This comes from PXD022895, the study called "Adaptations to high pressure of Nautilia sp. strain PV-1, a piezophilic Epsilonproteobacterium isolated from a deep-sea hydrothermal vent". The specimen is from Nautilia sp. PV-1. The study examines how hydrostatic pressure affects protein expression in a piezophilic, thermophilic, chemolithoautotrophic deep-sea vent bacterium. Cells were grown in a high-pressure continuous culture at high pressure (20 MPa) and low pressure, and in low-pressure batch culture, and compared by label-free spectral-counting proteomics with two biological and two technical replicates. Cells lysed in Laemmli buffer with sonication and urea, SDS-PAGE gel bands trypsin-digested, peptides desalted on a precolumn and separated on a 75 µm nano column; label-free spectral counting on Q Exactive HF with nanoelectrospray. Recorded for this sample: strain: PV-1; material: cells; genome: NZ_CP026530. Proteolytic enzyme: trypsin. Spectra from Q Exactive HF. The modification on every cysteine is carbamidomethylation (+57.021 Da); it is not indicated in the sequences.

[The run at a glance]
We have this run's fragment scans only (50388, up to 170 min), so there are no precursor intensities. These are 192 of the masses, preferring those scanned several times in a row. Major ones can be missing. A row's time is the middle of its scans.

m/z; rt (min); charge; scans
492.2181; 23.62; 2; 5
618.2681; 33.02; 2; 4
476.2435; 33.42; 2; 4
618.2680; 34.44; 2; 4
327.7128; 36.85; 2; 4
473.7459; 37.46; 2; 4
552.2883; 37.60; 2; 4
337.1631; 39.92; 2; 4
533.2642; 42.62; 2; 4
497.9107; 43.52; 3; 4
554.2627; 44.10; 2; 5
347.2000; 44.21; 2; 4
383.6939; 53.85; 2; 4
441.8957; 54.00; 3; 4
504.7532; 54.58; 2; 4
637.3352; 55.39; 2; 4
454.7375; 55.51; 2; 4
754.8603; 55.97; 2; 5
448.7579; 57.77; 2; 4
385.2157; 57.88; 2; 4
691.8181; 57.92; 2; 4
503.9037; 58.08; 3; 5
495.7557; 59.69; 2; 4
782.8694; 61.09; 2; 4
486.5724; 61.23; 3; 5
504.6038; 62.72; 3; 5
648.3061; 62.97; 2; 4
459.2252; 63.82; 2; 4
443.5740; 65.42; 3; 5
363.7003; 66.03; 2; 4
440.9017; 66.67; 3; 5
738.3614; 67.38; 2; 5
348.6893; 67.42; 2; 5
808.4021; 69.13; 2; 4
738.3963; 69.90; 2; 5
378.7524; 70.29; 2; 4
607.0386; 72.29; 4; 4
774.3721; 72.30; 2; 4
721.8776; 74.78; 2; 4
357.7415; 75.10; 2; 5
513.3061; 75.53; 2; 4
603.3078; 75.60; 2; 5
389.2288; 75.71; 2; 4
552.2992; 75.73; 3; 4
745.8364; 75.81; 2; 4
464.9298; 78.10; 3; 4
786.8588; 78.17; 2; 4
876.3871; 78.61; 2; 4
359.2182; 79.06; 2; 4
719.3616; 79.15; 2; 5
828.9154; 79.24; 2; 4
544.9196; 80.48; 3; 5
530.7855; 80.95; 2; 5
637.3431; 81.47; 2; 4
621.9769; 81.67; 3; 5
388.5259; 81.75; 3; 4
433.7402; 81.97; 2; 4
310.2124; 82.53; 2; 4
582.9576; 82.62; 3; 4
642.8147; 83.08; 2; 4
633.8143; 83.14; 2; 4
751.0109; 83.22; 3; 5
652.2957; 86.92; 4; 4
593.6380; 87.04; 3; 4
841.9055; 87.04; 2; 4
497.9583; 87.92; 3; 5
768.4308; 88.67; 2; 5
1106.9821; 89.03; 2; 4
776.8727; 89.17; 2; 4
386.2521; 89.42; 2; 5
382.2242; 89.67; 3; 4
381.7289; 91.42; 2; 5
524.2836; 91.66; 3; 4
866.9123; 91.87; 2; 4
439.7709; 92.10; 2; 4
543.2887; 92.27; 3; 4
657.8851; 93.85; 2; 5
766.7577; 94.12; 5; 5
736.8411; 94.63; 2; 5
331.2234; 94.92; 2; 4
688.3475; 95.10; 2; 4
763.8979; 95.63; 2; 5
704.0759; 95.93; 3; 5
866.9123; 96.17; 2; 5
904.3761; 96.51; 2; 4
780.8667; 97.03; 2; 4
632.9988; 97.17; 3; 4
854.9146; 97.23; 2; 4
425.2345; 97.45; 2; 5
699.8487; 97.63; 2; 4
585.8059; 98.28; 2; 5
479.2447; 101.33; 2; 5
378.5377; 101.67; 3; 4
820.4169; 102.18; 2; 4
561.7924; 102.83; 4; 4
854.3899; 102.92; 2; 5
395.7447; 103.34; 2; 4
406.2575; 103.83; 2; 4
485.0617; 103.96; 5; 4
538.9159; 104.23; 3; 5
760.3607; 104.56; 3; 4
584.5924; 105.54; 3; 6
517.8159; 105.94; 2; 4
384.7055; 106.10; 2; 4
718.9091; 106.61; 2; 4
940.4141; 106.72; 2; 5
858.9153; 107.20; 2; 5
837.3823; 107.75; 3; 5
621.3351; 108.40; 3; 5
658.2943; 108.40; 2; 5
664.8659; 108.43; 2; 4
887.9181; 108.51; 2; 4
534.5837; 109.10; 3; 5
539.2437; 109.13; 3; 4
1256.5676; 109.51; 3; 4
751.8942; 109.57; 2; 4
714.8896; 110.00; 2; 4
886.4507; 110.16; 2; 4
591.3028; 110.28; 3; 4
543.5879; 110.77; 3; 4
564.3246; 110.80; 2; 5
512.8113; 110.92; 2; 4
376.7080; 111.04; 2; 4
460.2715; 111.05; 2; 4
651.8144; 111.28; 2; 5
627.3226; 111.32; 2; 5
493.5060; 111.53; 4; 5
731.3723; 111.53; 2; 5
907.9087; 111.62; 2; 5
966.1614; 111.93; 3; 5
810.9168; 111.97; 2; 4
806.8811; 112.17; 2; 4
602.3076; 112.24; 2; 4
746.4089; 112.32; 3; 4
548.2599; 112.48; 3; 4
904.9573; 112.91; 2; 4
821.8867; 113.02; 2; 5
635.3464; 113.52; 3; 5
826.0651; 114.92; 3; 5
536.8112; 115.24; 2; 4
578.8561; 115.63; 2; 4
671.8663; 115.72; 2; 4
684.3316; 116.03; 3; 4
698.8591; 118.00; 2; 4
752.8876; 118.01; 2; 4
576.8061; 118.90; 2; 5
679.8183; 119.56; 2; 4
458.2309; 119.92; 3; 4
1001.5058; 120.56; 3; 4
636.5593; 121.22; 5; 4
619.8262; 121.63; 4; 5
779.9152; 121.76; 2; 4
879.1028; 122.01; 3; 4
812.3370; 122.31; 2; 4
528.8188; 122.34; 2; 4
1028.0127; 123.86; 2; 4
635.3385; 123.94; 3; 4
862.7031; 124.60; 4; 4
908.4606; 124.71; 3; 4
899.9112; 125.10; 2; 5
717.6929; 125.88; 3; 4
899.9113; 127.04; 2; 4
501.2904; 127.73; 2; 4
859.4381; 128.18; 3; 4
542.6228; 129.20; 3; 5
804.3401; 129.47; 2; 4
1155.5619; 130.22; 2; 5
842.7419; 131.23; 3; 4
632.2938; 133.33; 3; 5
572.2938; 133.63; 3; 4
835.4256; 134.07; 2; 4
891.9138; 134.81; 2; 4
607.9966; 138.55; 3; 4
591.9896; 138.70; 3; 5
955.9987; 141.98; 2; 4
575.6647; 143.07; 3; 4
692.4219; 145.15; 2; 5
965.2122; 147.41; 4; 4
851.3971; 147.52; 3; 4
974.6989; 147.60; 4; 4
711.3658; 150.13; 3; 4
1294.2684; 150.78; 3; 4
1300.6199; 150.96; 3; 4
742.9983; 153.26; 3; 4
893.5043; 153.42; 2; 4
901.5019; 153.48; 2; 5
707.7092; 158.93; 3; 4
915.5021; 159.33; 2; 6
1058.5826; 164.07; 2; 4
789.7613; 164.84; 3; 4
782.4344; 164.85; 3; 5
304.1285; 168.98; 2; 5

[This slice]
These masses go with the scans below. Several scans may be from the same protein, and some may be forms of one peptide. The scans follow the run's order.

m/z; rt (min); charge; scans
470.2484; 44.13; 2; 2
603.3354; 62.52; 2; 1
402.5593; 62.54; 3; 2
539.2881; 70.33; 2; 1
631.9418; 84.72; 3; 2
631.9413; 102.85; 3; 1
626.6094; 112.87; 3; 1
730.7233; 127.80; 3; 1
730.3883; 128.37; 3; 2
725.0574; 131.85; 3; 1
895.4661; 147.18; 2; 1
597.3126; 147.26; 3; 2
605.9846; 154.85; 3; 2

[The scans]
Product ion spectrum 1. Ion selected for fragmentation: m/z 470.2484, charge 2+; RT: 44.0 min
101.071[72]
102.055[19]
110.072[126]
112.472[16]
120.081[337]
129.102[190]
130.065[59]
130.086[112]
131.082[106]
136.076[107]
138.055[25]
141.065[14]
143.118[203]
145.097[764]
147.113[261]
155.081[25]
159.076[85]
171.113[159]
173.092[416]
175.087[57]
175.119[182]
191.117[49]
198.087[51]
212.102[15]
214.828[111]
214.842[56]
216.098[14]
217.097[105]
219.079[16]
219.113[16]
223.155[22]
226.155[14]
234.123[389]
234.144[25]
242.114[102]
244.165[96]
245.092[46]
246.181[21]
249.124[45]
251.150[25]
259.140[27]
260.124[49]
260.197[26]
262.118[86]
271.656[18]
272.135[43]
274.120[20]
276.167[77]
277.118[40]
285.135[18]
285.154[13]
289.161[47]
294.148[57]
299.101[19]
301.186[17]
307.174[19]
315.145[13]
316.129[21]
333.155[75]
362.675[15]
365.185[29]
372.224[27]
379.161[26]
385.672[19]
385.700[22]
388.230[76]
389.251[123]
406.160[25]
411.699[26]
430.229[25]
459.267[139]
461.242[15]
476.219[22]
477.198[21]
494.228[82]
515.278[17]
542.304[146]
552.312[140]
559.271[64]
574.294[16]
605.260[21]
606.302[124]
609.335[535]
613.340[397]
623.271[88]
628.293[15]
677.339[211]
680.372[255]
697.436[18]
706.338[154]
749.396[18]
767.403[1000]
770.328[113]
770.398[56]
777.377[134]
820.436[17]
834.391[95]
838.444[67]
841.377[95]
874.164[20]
Interpreted peaks: 767.403: y_7; 145.097: a_2; 609.335: y_5; 173.092: b_2; 680.372: y_6; 175.119: y_1; 552.312: y_4; 389.251: y_3; 136.076: imm. Y; 131.082: internal AS-CO; 242.114: b_3-H2O; 159.076: internal AS; 276.167: y_2; 838.444: y_8; 198.087: internal SAG-H2O; 260.124: b_3; 259.140: y_2-NH3; 372.224: y_3-NH3; 379.161: internal SAGY; 155.081: b_2-H2O; 749.396: y_7-H2O; 820.436: y_8-H2O; 461.242: precursor-H2O²⁺; 141.065: internal AS-H2O; 216.098: internal SAG
Possible identities:
1. TASAGYLTR (secure, 99%)
Source protein: DNA-directed RNA polymerase subunit beta' (rpoC, B9L7J7, Nautilia profundicola)

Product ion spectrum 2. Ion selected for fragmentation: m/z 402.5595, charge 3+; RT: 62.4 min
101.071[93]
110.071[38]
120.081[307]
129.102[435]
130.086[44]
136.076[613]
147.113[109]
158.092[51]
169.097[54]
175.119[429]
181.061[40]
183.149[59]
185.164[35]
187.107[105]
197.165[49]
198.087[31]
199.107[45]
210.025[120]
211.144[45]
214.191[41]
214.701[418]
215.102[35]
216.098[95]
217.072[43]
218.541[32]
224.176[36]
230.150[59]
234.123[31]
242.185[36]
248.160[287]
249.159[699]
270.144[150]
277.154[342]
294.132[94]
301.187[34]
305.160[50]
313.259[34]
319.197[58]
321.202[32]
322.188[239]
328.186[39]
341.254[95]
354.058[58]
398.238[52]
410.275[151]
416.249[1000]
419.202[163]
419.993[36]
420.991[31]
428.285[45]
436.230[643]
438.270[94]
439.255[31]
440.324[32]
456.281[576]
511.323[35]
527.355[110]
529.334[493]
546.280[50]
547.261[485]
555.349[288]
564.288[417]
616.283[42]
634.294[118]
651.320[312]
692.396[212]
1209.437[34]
Interpreted peaks: 436.230: y_3; 456.281: b_4; 547.261: y_4-NH3; 175.119: y_1; 564.288: y_4; 651.320: y_5; 120.081: imm. F; 555.349: b_5; 322.188: y_2; 419.202: y_3-NH3; 634.294: y_5-NH3; 527.355: a_5; 341.254: b_3; 438.270: b_4-H2O; 101.071: imm. Q; 158.092: y_1-NH3; 546.280: y_4-H2O; 305.160: y_2-NH3; 428.285: a_4; 214.191: a_2; 328.186: internal LVD; 224.176: b_2-H2O; 242.185: b_2; 313.259: a_3; 439.255: b_4-NH3
Possible identities:
1. KLVDVSQNFR (secure, 99%)
Source protein: DNA-directed RNA polymerase subunit beta' (rpoC, B9L7J7, Nautilia profundicola)

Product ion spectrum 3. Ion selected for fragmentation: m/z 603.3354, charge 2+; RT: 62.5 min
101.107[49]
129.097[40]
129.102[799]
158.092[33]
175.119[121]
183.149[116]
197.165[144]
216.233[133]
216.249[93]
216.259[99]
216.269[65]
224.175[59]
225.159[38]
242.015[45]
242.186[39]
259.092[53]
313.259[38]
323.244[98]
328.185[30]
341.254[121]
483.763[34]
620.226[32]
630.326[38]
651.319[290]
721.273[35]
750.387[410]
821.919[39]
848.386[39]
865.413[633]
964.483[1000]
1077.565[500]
Same neutral mass as scan 2, in a different charge state and at about the same time. Shared peaks include scan 2's b_2, b_3, y_1 and y_5.
Interpreted peaks: 964.483: y_8; 865.413: y_7; 1077.565: y_9; 750.387: y_6; 651.319: y_5; 175.119: y_1; 341.254: b_3; 323.244: b_3-H2O; 224.175: b_2-H2O; 101.107: a_1; 242.186: b_2; 848.386: y_7-NH3; 225.159: b_2-NH3; 313.259: a_3; 158.092: y_1-NH3; 328.185: internal LVD
Possible identities:
1. KLVDVSQNFR (secure, 99%)
Source protein: DNA-directed RNA polymerase subunit beta' (rpoC, B9L7J7, Nautilia profundicola)

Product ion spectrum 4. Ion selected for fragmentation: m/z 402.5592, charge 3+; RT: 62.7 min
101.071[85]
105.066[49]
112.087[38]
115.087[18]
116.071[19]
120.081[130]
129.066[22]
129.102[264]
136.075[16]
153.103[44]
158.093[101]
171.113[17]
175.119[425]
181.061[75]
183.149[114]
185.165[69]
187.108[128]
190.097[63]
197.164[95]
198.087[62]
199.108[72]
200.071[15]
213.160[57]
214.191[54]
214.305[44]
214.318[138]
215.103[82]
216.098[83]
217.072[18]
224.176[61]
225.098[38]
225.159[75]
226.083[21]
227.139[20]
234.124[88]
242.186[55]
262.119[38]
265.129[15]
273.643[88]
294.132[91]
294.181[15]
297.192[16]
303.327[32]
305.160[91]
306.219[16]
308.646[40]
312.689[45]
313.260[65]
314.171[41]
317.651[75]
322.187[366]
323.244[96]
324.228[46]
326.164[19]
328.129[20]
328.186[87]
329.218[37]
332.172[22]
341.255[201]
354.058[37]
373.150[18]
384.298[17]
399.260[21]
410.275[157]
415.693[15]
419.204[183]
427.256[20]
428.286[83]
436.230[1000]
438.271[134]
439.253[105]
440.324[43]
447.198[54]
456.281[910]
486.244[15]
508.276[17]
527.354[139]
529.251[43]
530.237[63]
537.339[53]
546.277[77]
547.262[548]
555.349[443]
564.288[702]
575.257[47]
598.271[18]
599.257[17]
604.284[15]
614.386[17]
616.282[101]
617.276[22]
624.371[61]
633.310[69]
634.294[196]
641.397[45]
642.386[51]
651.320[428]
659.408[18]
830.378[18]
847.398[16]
Same neutral mass as scan 3, in a different charge state and at about the same time. The peaks in common include that scan's b_2, b_3, y_1 and y_5.
Interpreted peaks: 436.230: y_3; 456.281: b_4; 564.288: y_4; 547.262: y_4-NH3; 555.349: b_5; 651.320: y_5; 175.119: y_1; 322.187: y_2; 341.255: b_3; 634.294: y_5-NH3; 419.204: y_3-NH3; 527.354: a_5; 438.271: b_4-H2O; 120.081: imm. F; 187.108: internal VS; 439.253: b_4-NH3; 158.093: y_1-NH3; 323.244: b_3-H2O; 305.160: y_2-NH3; 234.124: internal NF-CO; 328.186: internal LVD; 101.071: imm. Q; 428.286: a_4; 216.098: internal SQ; 215.103: internal VD; 546.277: y_4-H2O; 225.159: b_2-NH3; 317.651: y_5-NH3²⁺; 185.165: internal LV-CO; 633.310: y_5-H2O; 313.260: a_3; 198.087: internal SQ-H2O; 224.176: b_2-H2O; 624.371: b_6-H2O; 213.160: internal LV; 242.186: b_2; 214.191: a_2; 537.339: b_5-H2O; 642.386: b_6; 324.228: b_3-NH3; 312.689: b_6-H2O²⁺; 314.171: internal VDV; 262.119: internal NF; 112.087: imm. R-NH3; 427.256: internal LVDV; 326.164: y_5²⁺; 614.386: a_6; 847.398: y_7-H2O
Possible identities:
1. KLVDVSQNFR (secure, 99%)
Source protein: DNA-directed RNA polymerase subunit beta' (rpoC, B9L7J7, Nautilia profundicola)

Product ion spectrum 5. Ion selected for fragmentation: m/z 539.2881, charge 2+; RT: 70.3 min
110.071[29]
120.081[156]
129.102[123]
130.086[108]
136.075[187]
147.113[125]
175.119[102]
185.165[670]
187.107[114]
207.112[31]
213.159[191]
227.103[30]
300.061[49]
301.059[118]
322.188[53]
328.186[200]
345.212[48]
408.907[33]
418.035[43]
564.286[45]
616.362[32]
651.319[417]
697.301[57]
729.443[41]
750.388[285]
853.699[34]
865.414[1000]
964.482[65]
Against scan 4, this peptide measures about 128.09 Da lighter. Shared peaks include that scan's y_1, y_2, y_4 and y_5. Shifted by that mass: scan 4's b_3 to 213.159 (b_2 here), b_4 to 328.186 (b_3 here).
Interpreted peaks: 865.414: y_7; 185.165: a_2; 651.319: y_5; 750.388: y_6; 328.186: b_3; 213.159: b_2; 120.081: imm. F; 187.107: internal VS; 175.119: y_1; 964.482: y_8; 322.188: y_2; 564.286: y_4
Possible identities:
1. LVDVSQNFR (secure, 99%)
Source protein: DNA-directed RNA polymerase subunit beta' (rpoC, B9L7J7, Nautilia profundicola)

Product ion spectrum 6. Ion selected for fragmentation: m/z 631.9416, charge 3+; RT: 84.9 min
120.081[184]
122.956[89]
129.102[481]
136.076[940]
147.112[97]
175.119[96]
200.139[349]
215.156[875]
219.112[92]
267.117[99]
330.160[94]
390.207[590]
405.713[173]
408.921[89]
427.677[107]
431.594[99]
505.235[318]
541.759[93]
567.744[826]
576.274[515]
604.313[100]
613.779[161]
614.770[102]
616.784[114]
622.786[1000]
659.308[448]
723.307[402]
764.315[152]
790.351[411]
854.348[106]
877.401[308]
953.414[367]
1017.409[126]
Interpreted peaks: 136.076: imm. Y; 390.207: y_4; 576.274: y_6; 659.308: y_7-CH4SO; 790.351: y_8-CH4SO; 723.307: y_7; 953.414: y_9-CH4SO; 505.235: y_5; 877.401: b_8; 120.081: imm. F; 764.315: b_7; 1017.409: y_9; 427.677: y_8²⁺; 854.348: y_8; 175.119: y_1
Possible identities:
1. DKDGFNSIYMM[+15.9949]ADSGAR (secure, 98%)
Source protein: DNA-directed RNA polymerase subunit beta' (rpoC, B9L7J7, Nautilia profundicola)

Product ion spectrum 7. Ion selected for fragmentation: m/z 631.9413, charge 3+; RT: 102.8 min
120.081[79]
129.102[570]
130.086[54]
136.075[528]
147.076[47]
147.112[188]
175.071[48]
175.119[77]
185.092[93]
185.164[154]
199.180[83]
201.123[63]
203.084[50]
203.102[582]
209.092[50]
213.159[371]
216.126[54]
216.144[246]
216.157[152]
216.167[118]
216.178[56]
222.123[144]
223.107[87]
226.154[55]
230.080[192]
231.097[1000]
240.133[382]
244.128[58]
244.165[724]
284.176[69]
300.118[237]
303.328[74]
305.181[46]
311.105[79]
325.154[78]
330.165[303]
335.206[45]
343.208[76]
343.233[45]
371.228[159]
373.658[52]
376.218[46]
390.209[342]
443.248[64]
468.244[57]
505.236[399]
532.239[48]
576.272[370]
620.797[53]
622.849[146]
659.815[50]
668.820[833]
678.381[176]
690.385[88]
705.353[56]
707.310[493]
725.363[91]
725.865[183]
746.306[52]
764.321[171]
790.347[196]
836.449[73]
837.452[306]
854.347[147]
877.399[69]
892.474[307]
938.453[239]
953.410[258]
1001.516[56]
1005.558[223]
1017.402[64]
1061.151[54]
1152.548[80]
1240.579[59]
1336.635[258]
The same precursor as scan 6, but 18 min later. A modification may sit on another residue here, which would move the fragments between the two sites. Shared peaks include that scan's b_7, b_8, y_1, y_4, y_5, y_6, y_8 and y_9.
Interpreted peaks: 136.075: imm. Y; 707.310: y_7; 505.236: y_5; 576.272: y_6; 390.209: y_4; 953.410: y_9-CH4SO; 790.347: y_8-CH4SO; 764.321: b_7; 854.347: y_8; 120.081: imm. F; 175.119: y_1; 877.399: b_8; 1017.402: y_9; 244.128: b_2; 373.658: b_7-H2O²⁺; 746.306: b_7-H2O
Possible identities:
1. DKDGFNSIYM[+15.9949]MADSGAR (secure, 98%)
Source protein: DNA-directed RNA polymerase subunit beta' (rpoC, B9L7J7, Nautilia profundicola)
Likely interfering peptide: TEVLIPSDVSFKEEGNK (3+, m/z 631.33): 147.112: y_1; 231.097: b_2; 330.165: b_3; 443.248: b_4; 938.453: y_8; 1152.548: y_10; 1336.635: y_12

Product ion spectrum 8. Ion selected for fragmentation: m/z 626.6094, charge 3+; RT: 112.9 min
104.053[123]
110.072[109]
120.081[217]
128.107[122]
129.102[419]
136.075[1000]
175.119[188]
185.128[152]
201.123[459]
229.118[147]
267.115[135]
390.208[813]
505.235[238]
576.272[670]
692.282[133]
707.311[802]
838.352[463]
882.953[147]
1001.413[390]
Against scan 7, the neutral mass is about 16.00 Da lighter. The peaks in common include scan 7's y_1, y_4, y_5, y_6 and y_7. Moved by the same mass: scan 7's y_8 to 838.352, y_9 to 1001.413.
Interpreted peaks: 136.075: imm. Y; 390.208: y_4; 707.311: y_7; 576.272: y_6; 838.352: y_8; 201.123: internal SI; 1001.413: y_9; 505.235: y_5; 120.081: imm. F; 175.119: y_1; 104.053: imm. M
Possible identities:
1. DKDGFNSIYMMADSGAR (probable, 90%)
Source protein: DNA-directed RNA polymerase subunit beta' (rpoC, B9L7J7, Nautilia profundicola)

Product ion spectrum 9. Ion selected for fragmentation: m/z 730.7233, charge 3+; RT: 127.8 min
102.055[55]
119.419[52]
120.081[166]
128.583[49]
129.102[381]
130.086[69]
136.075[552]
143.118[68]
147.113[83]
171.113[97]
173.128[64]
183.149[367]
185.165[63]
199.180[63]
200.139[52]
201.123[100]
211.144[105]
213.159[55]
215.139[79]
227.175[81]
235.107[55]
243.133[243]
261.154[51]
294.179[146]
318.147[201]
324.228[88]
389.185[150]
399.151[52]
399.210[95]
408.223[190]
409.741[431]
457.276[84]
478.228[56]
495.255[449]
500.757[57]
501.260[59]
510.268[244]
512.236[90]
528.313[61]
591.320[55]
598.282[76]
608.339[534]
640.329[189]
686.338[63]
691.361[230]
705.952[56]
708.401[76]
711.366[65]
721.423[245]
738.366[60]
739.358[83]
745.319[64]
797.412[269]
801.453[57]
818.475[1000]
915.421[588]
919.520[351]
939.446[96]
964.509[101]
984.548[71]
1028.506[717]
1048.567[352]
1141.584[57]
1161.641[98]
Interpreted peaks: 818.475: y_7; 1028.506: b_10; 915.421: b_9; 608.339: y_5; 495.255: y_4; 409.741: y_7²⁺; 129.102: y_1-H2O; 183.149: internal PI-CO; 1048.567: y_9; 919.520: y_8; 721.423: y_6; 243.133: internal EI; 318.147: b_3; 408.223: y_3; 120.081: imm. F; 389.185: b_4; 294.179: y_2; 211.144: internal PI; 964.509: b_10-CH4SO; 201.123: internal IS; 1161.641: y_10; 171.113: b_2; 512.236: internal PN[+0.9840]GEI; 324.228: internal PII; 147.113: y_1; 227.175: internal II; 215.139: internal EI-CO; 130.086: y_1-NH3; 143.118: a_2; 173.128: internal IS-CO; 199.180: internal II-CO; 686.338: b_13²⁺; 1141.584: b_11; 801.453: y_7-NH3; 478.228: y_4-NH3; 102.055: imm. E; 399.151: internal PN[+0.9840]GE; 200.139: internal AK
Possible identities:
1. GLM[+15.9949]AKPN[+0.9840]GEIIETPIISNFK with an M+1 precursor (probable, 90%)
Source protein: DNA-directed RNA polymerase subunit beta' (rpoC, B9L7J7, Nautilia profundicola)

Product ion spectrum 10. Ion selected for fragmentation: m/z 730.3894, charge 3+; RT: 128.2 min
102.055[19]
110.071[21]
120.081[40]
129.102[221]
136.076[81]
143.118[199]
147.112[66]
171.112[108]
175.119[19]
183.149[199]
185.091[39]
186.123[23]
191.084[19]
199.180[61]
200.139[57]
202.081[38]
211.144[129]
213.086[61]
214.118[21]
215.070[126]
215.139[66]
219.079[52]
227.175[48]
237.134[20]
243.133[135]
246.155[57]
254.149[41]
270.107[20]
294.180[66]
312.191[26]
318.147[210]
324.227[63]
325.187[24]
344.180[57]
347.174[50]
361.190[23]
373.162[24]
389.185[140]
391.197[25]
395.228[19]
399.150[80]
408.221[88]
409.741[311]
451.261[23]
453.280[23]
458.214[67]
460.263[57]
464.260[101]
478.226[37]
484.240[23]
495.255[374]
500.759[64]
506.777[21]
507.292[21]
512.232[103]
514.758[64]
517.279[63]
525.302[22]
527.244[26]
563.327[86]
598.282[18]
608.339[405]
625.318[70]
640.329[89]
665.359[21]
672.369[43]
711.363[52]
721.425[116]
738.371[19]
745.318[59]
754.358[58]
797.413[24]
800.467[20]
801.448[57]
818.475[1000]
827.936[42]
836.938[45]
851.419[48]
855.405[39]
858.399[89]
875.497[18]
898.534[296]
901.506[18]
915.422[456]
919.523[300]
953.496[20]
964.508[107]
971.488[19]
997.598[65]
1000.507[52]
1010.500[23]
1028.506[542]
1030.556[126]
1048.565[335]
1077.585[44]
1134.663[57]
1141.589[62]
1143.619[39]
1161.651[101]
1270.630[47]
Interpreted peaks: 818.475: y_7; 1028.506: b_10; 915.422: b_9; 608.339: y_5; 495.255: y_4; 1048.565: y_9; 409.741: y_7²⁺; 919.523: y_8; 129.102: y_1-H2O; 318.147: b_3; 183.149: internal PI-CO; 143.118: a_2; 389.185: b_4; 243.133: internal EI; 211.144: internal PI; 1030.556: y_9-H2O; 721.425: y_6; 171.112: b_2; 964.508: b_10-CH4SO; 512.232: internal PN[+0.9840]GEI; 1161.651: y_10; 408.221: y_3; 399.150: internal PN[+0.9840]GE; 625.318: internal PN[+0.9840]GEII; 458.214: b_9²⁺; 147.112: y_1; 215.139: internal EI-CO; 294.180: y_2; 514.758: b_10²⁺; 517.279: b_5; 324.227: internal PII; 1141.589: b_11; 199.180: internal II-CO; 213.086: internal PN[+0.9840]; 200.139: internal AK; 801.448: y_7-NH3; 460.263: y_8²⁺; 344.180: internal IET; 1000.507: a_10; 219.079: internal M[+15.9949]A; 347.174: internal M[+15.9949]AK; 227.175: internal II; 851.419: b_9-CH4SO; 1270.630: b_12; 836.938: y_15²⁺; 1077.585: b_11-CH4SO; 672.369: internal PIISNF; 827.936: y_15-H2O²⁺; 254.149: b_3-CH4SO; 120.081: imm. F; 185.091: internal PN[+0.9840]-CO; 202.081: internal SN; 478.226: y_4-NH3; 312.191: internal TPI; 391.197: y_3-NH3; 325.187: b_4-CH4SO; 451.261: y_8-H2O²⁺; 453.280: b_5-CH4SO; 1010.500: b_10-H2O; 361.190: a_4; 525.302: internal PIISN; 665.359: b_7-CH4SO; 270.107: internal PN[+0.9840]G; 800.467: y_7-H2O; 102.055: imm. E; 191.084: internal M[+15.9949]A-CO; 901.506: y_8-H2O
Possible identities:
1. GLM[+15.9949]AKPN[+0.9840]GEIIETPIISNFK (probable, 95%)
Source protein: DNA-directed RNA polymerase subunit beta' (rpoC, B9L7J7, Nautilia profundicola)

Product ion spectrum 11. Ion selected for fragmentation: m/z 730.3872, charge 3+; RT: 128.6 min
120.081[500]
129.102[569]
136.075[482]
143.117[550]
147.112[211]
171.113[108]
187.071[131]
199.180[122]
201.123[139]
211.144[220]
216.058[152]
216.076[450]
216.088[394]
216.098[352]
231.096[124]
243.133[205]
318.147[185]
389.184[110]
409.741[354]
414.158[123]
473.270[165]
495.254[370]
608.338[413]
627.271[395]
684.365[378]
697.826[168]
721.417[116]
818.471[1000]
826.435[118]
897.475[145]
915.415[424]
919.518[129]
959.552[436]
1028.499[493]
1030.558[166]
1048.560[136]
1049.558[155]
Same precursor as scan 10 and at about the same time. Shared peaks include that scan's y_1, y_4, y_5, y_6, y_7, y_7²⁺, y_8 and y_9.
Interpreted peaks: 818.471: y_7; 129.102: y_1-H2O; 143.117: a_2; 120.081: imm. F; 1028.499: b_10; 915.415: b_9; 608.338: y_5; 495.254: y_4; 409.741: y_7²⁺; 211.144: internal PI; 147.112: y_1; 243.133: internal EI; 318.147: b_3; 1030.558: y_9-H2O; 1049.558: y_9 iso1; 201.123: internal IS; 1048.560: y_9; 187.071: internal GE; 919.518: y_8; 231.096: internal ET; 721.417: y_6; 389.184: b_4; 171.113: b_2
Possible identities:
1. GLM[+15.9949]AKPN[+0.9840]GEIIETPIISNFK (probable, 90%)
Source protein: DNA-directed RNA polymerase subunit beta' (rpoC, B9L7J7, Nautilia profundicola)

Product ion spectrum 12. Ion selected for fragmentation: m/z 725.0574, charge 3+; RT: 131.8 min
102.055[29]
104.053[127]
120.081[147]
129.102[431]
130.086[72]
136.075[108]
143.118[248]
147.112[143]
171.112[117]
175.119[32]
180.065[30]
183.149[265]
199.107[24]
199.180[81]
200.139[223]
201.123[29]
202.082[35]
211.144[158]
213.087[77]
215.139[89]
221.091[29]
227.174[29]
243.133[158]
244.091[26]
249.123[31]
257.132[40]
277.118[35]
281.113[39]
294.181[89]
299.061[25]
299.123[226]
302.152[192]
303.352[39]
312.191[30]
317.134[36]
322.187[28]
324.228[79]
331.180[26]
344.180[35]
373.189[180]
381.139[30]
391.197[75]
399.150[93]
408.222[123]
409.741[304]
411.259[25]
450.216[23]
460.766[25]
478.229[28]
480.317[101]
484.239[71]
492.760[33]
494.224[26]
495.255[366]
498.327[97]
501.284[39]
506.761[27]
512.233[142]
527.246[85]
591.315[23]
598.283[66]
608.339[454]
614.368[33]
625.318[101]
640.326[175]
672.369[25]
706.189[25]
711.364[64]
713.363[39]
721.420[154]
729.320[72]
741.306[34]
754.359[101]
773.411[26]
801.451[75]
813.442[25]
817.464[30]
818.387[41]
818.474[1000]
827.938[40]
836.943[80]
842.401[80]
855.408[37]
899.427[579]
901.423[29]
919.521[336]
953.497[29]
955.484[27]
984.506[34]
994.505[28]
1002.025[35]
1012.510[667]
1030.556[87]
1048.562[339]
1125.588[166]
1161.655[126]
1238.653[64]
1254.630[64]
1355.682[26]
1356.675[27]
Compared with scan 11, the neutral mass is about 15.99 Da lighter. Recurring here: that scan's y_1, y_4, y_5, y_6, y_7, y_7²⁺, y_8 and y_9. Shifted by that mass: that scan's b_3 to 302.152, b_4 to 373.189, b_9 to 899.427, b_10 to 1012.510.
Interpreted peaks: 818.474: y_7; 1012.510: b_10; 899.427: b_9; 608.339: y_5; 129.102: y_1-H2O; 495.255: y_4; 1048.562: y_9; 919.521: y_8; 409.741: y_7²⁺; 183.149: internal PI-CO; 143.118: a_2; 200.139: internal AK; 302.152: b_3; 373.189: b_4; 1125.588: b_11; 243.133: internal EI; 211.144: internal PI; 721.420: y_6; 120.081: imm. F; 147.112: y_1; 512.233: internal PN[+0.9840]GEI; 104.053: imm. M; 1161.655: y_10; 408.222: y_3; 171.112: b_2; 625.318: internal PN[+0.9840]GEII; 399.150: internal PN[+0.9840]GE; 215.139: internal EI-CO; 294.181: y_2; 1030.556: y_9-H2O; 199.180: internal II-CO; 836.943: y_15²⁺; 324.228: internal PII; 213.087: internal PN[+0.9840]; 801.451: y_7-NH3; 391.197: y_3-NH3; 130.086: y_1-NH3; 1254.630: b_12; 827.938: y_15-H2O²⁺; 713.363: b_7; 501.284: b_5; 202.082: internal SN; 1002.025: y_18²⁺; 344.180: internal IET; 312.191: internal TPI; 227.174: internal II; 102.055: imm. E; 201.123: internal IS; 478.229: y_4-NH3; 994.505: b_10-H2O; 506.761: b_10²⁺; 1356.675: b_13 iso1; 331.180: internal MAK; 1355.682: b_13; 411.259: internal PIIS; 672.369: internal PIISNF; 199.107: internal TP; 591.315: y_5-NH3; 450.216: b_9²⁺
Possible identities:
1. GLMAKPN[+0.9840]GEIIETPIISNFK (secure, 98%)
Source protein: DNA-directed RNA polymerase subunit beta' (rpoC, B9L7J7, Nautilia profundicola)

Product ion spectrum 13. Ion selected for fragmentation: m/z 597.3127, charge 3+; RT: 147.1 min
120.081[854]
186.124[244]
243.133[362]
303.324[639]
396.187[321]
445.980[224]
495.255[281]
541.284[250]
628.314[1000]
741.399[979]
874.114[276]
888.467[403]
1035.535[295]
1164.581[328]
Interpreted peaks: 628.314: y_6; 741.399: y_7; 120.081: imm. F; 888.467: y_8; 243.133: internal LE; 1164.581: y_10; 396.187: b_4-H2O; 1035.535: y_9; 495.255: b_5-H2O; 541.284: y_5
Possible identities:
1. EGLNVLEFFISTHGAR (probable, 90%)
Source protein: DNA-directed RNA polymerase subunit beta' (rpoC, B9L7J7, Nautilia profundicola)

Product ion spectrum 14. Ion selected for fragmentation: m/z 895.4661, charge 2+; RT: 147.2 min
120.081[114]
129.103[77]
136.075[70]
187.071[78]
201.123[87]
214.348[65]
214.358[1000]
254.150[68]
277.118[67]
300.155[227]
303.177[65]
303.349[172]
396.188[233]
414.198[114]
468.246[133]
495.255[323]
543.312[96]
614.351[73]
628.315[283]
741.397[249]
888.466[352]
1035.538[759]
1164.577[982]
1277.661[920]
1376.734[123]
The same neutral mass as scan 13, at another charge and at about the same time. Shared peaks include that scan's y_6, y_7, y_8, y_9 and y_10.
Interpreted peaks: 1164.577: y_10; 1277.661: y_11; 1035.538: y_9; 888.466: y_8; 495.255: b_5-H2O; 628.315: y_6; 741.397: y_7; 396.188: b_4-H2O; 300.155: b_3; 1376.734: y_12; 414.198: b_4; 120.081: imm. F; 201.123: internal IS; 187.071: b_2; 277.118: internal EF; 303.177: y_3
Possible identities:
1. EGLNVLEFFISTHGAR (secure, 99%)
Source protein: DNA-directed RNA polymerase subunit beta' (rpoC, B9L7J7, Nautilia profundicola)

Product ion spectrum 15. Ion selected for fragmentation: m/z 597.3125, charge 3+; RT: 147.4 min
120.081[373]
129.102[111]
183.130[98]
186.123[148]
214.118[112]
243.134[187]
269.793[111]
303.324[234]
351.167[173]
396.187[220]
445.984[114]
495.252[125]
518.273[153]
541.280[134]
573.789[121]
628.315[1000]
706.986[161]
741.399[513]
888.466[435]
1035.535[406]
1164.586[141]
Same precursor as scan 13 and at about the same time. Recurring here: scan 13's y_5, y_6, y_7, y_8, y_9 and y_10.
Interpreted peaks: 628.315: y_6; 741.399: y_7; 888.466: y_8; 1035.535: y_9; 120.081: imm. F; 396.187: b_4-H2O; 243.134: internal LE; 518.273: y_9²⁺; 186.123: internal NV-CO; 1164.586: y_10; 541.280: y_5; 495.252: b_5-H2O; 573.789: y_10-H2O²⁺; 214.118: internal NV
Possible identities:
1. EGLNVLEFFISTHGAR (probable, 90%)
Source protein: DNA-directed RNA polymerase subunit beta' (rpoC, B9L7J7, Nautilia profundicola)

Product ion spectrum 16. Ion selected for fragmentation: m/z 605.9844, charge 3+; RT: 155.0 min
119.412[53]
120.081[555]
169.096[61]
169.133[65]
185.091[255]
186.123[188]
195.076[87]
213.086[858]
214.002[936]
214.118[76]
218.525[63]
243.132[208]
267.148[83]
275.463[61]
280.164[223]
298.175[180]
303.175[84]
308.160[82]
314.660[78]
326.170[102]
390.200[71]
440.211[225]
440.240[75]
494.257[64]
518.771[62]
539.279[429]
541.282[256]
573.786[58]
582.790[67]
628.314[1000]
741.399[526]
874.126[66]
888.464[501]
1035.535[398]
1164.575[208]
Compared with scan 14, the neutral mass is about 26.01 Da heavier. Recurring here: that scan's y_3, y_6, y_7, y_8, y_9 and y_10. Shifted by that mass: that scan's b_2 to 213.086, b_3 to 326.170, b_4 to 440.211.
Interpreted peaks: 628.314: y_6; 213.086: b_2; 120.081: imm. F; 741.399: y_7; 888.464: y_8; 539.279: b_5; 1035.535: y_9; 541.282: y_5; 185.091: a_2; 440.211: b_4; 243.132: internal LE; 1164.575: y_10; 186.123: internal NV-CO; 298.175: a_3; 326.170: b_3; 195.076: b_2-H2O; 303.175: y_3; 308.160: b_3-H2O; 314.660: y_6²⁺; 214.118: internal NV; 440.240: y_4; 390.200: internal LEF; 582.790: y_10²⁺; 573.786: y_10-H2O²⁺
Possible identities:
1. [+26.0157]-EGLNVLEFFISTHGAR (probable, 90%)
Source protein: DNA-directed RNA polymerase subunit beta' (rpoC, B9L7J7, Nautilia profundicola)

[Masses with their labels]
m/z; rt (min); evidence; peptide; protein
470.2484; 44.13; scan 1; TASAGYLTR; rpoC
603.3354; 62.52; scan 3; KLVDVSQNFR; rpoC
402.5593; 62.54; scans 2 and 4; KLVDVSQNFR; rpoC
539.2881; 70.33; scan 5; LVDVSQNFR; rpoC
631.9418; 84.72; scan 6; DKDGFNSIYMM[+15.9949]ADSGAR; rpoC
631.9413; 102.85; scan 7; DKDGFNSIYM[+15.9949]MADSGAR; rpoC
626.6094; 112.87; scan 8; DKDGFNSIYMMADSGAR; rpoC
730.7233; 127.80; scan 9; GLM[+15.9949]AKPN[+0.9840]GEIIETPIISNFK with an M+1 precursor; rpoC
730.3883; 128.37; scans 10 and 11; GLM[+15.9949]AKPN[+0.9840]GEIIETPIISNFK; rpoC
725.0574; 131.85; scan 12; GLMAKPN[+0.9840]GEIIETPIISNFK; rpoC
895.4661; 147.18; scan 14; EGLNVLEFFISTHGAR; rpoC
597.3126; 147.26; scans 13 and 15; EGLNVLEFFISTHGAR; rpoC
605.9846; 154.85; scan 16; [+26.0157]-EGLNVLEFFISTHGAR; rpoC

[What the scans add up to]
- Scans 1, 2, 3, 4, 5, 6, 7, 8, 9, 10, 11, 12, 13, 14, 15 and 16: 6 peptides of DNA-directed RNA polymerase subunit beta' (rpoC, B9L7J7, Nautilia profundicola). These scans cover residues 695-711, 725-760 and 770-788 of its 1500 residues.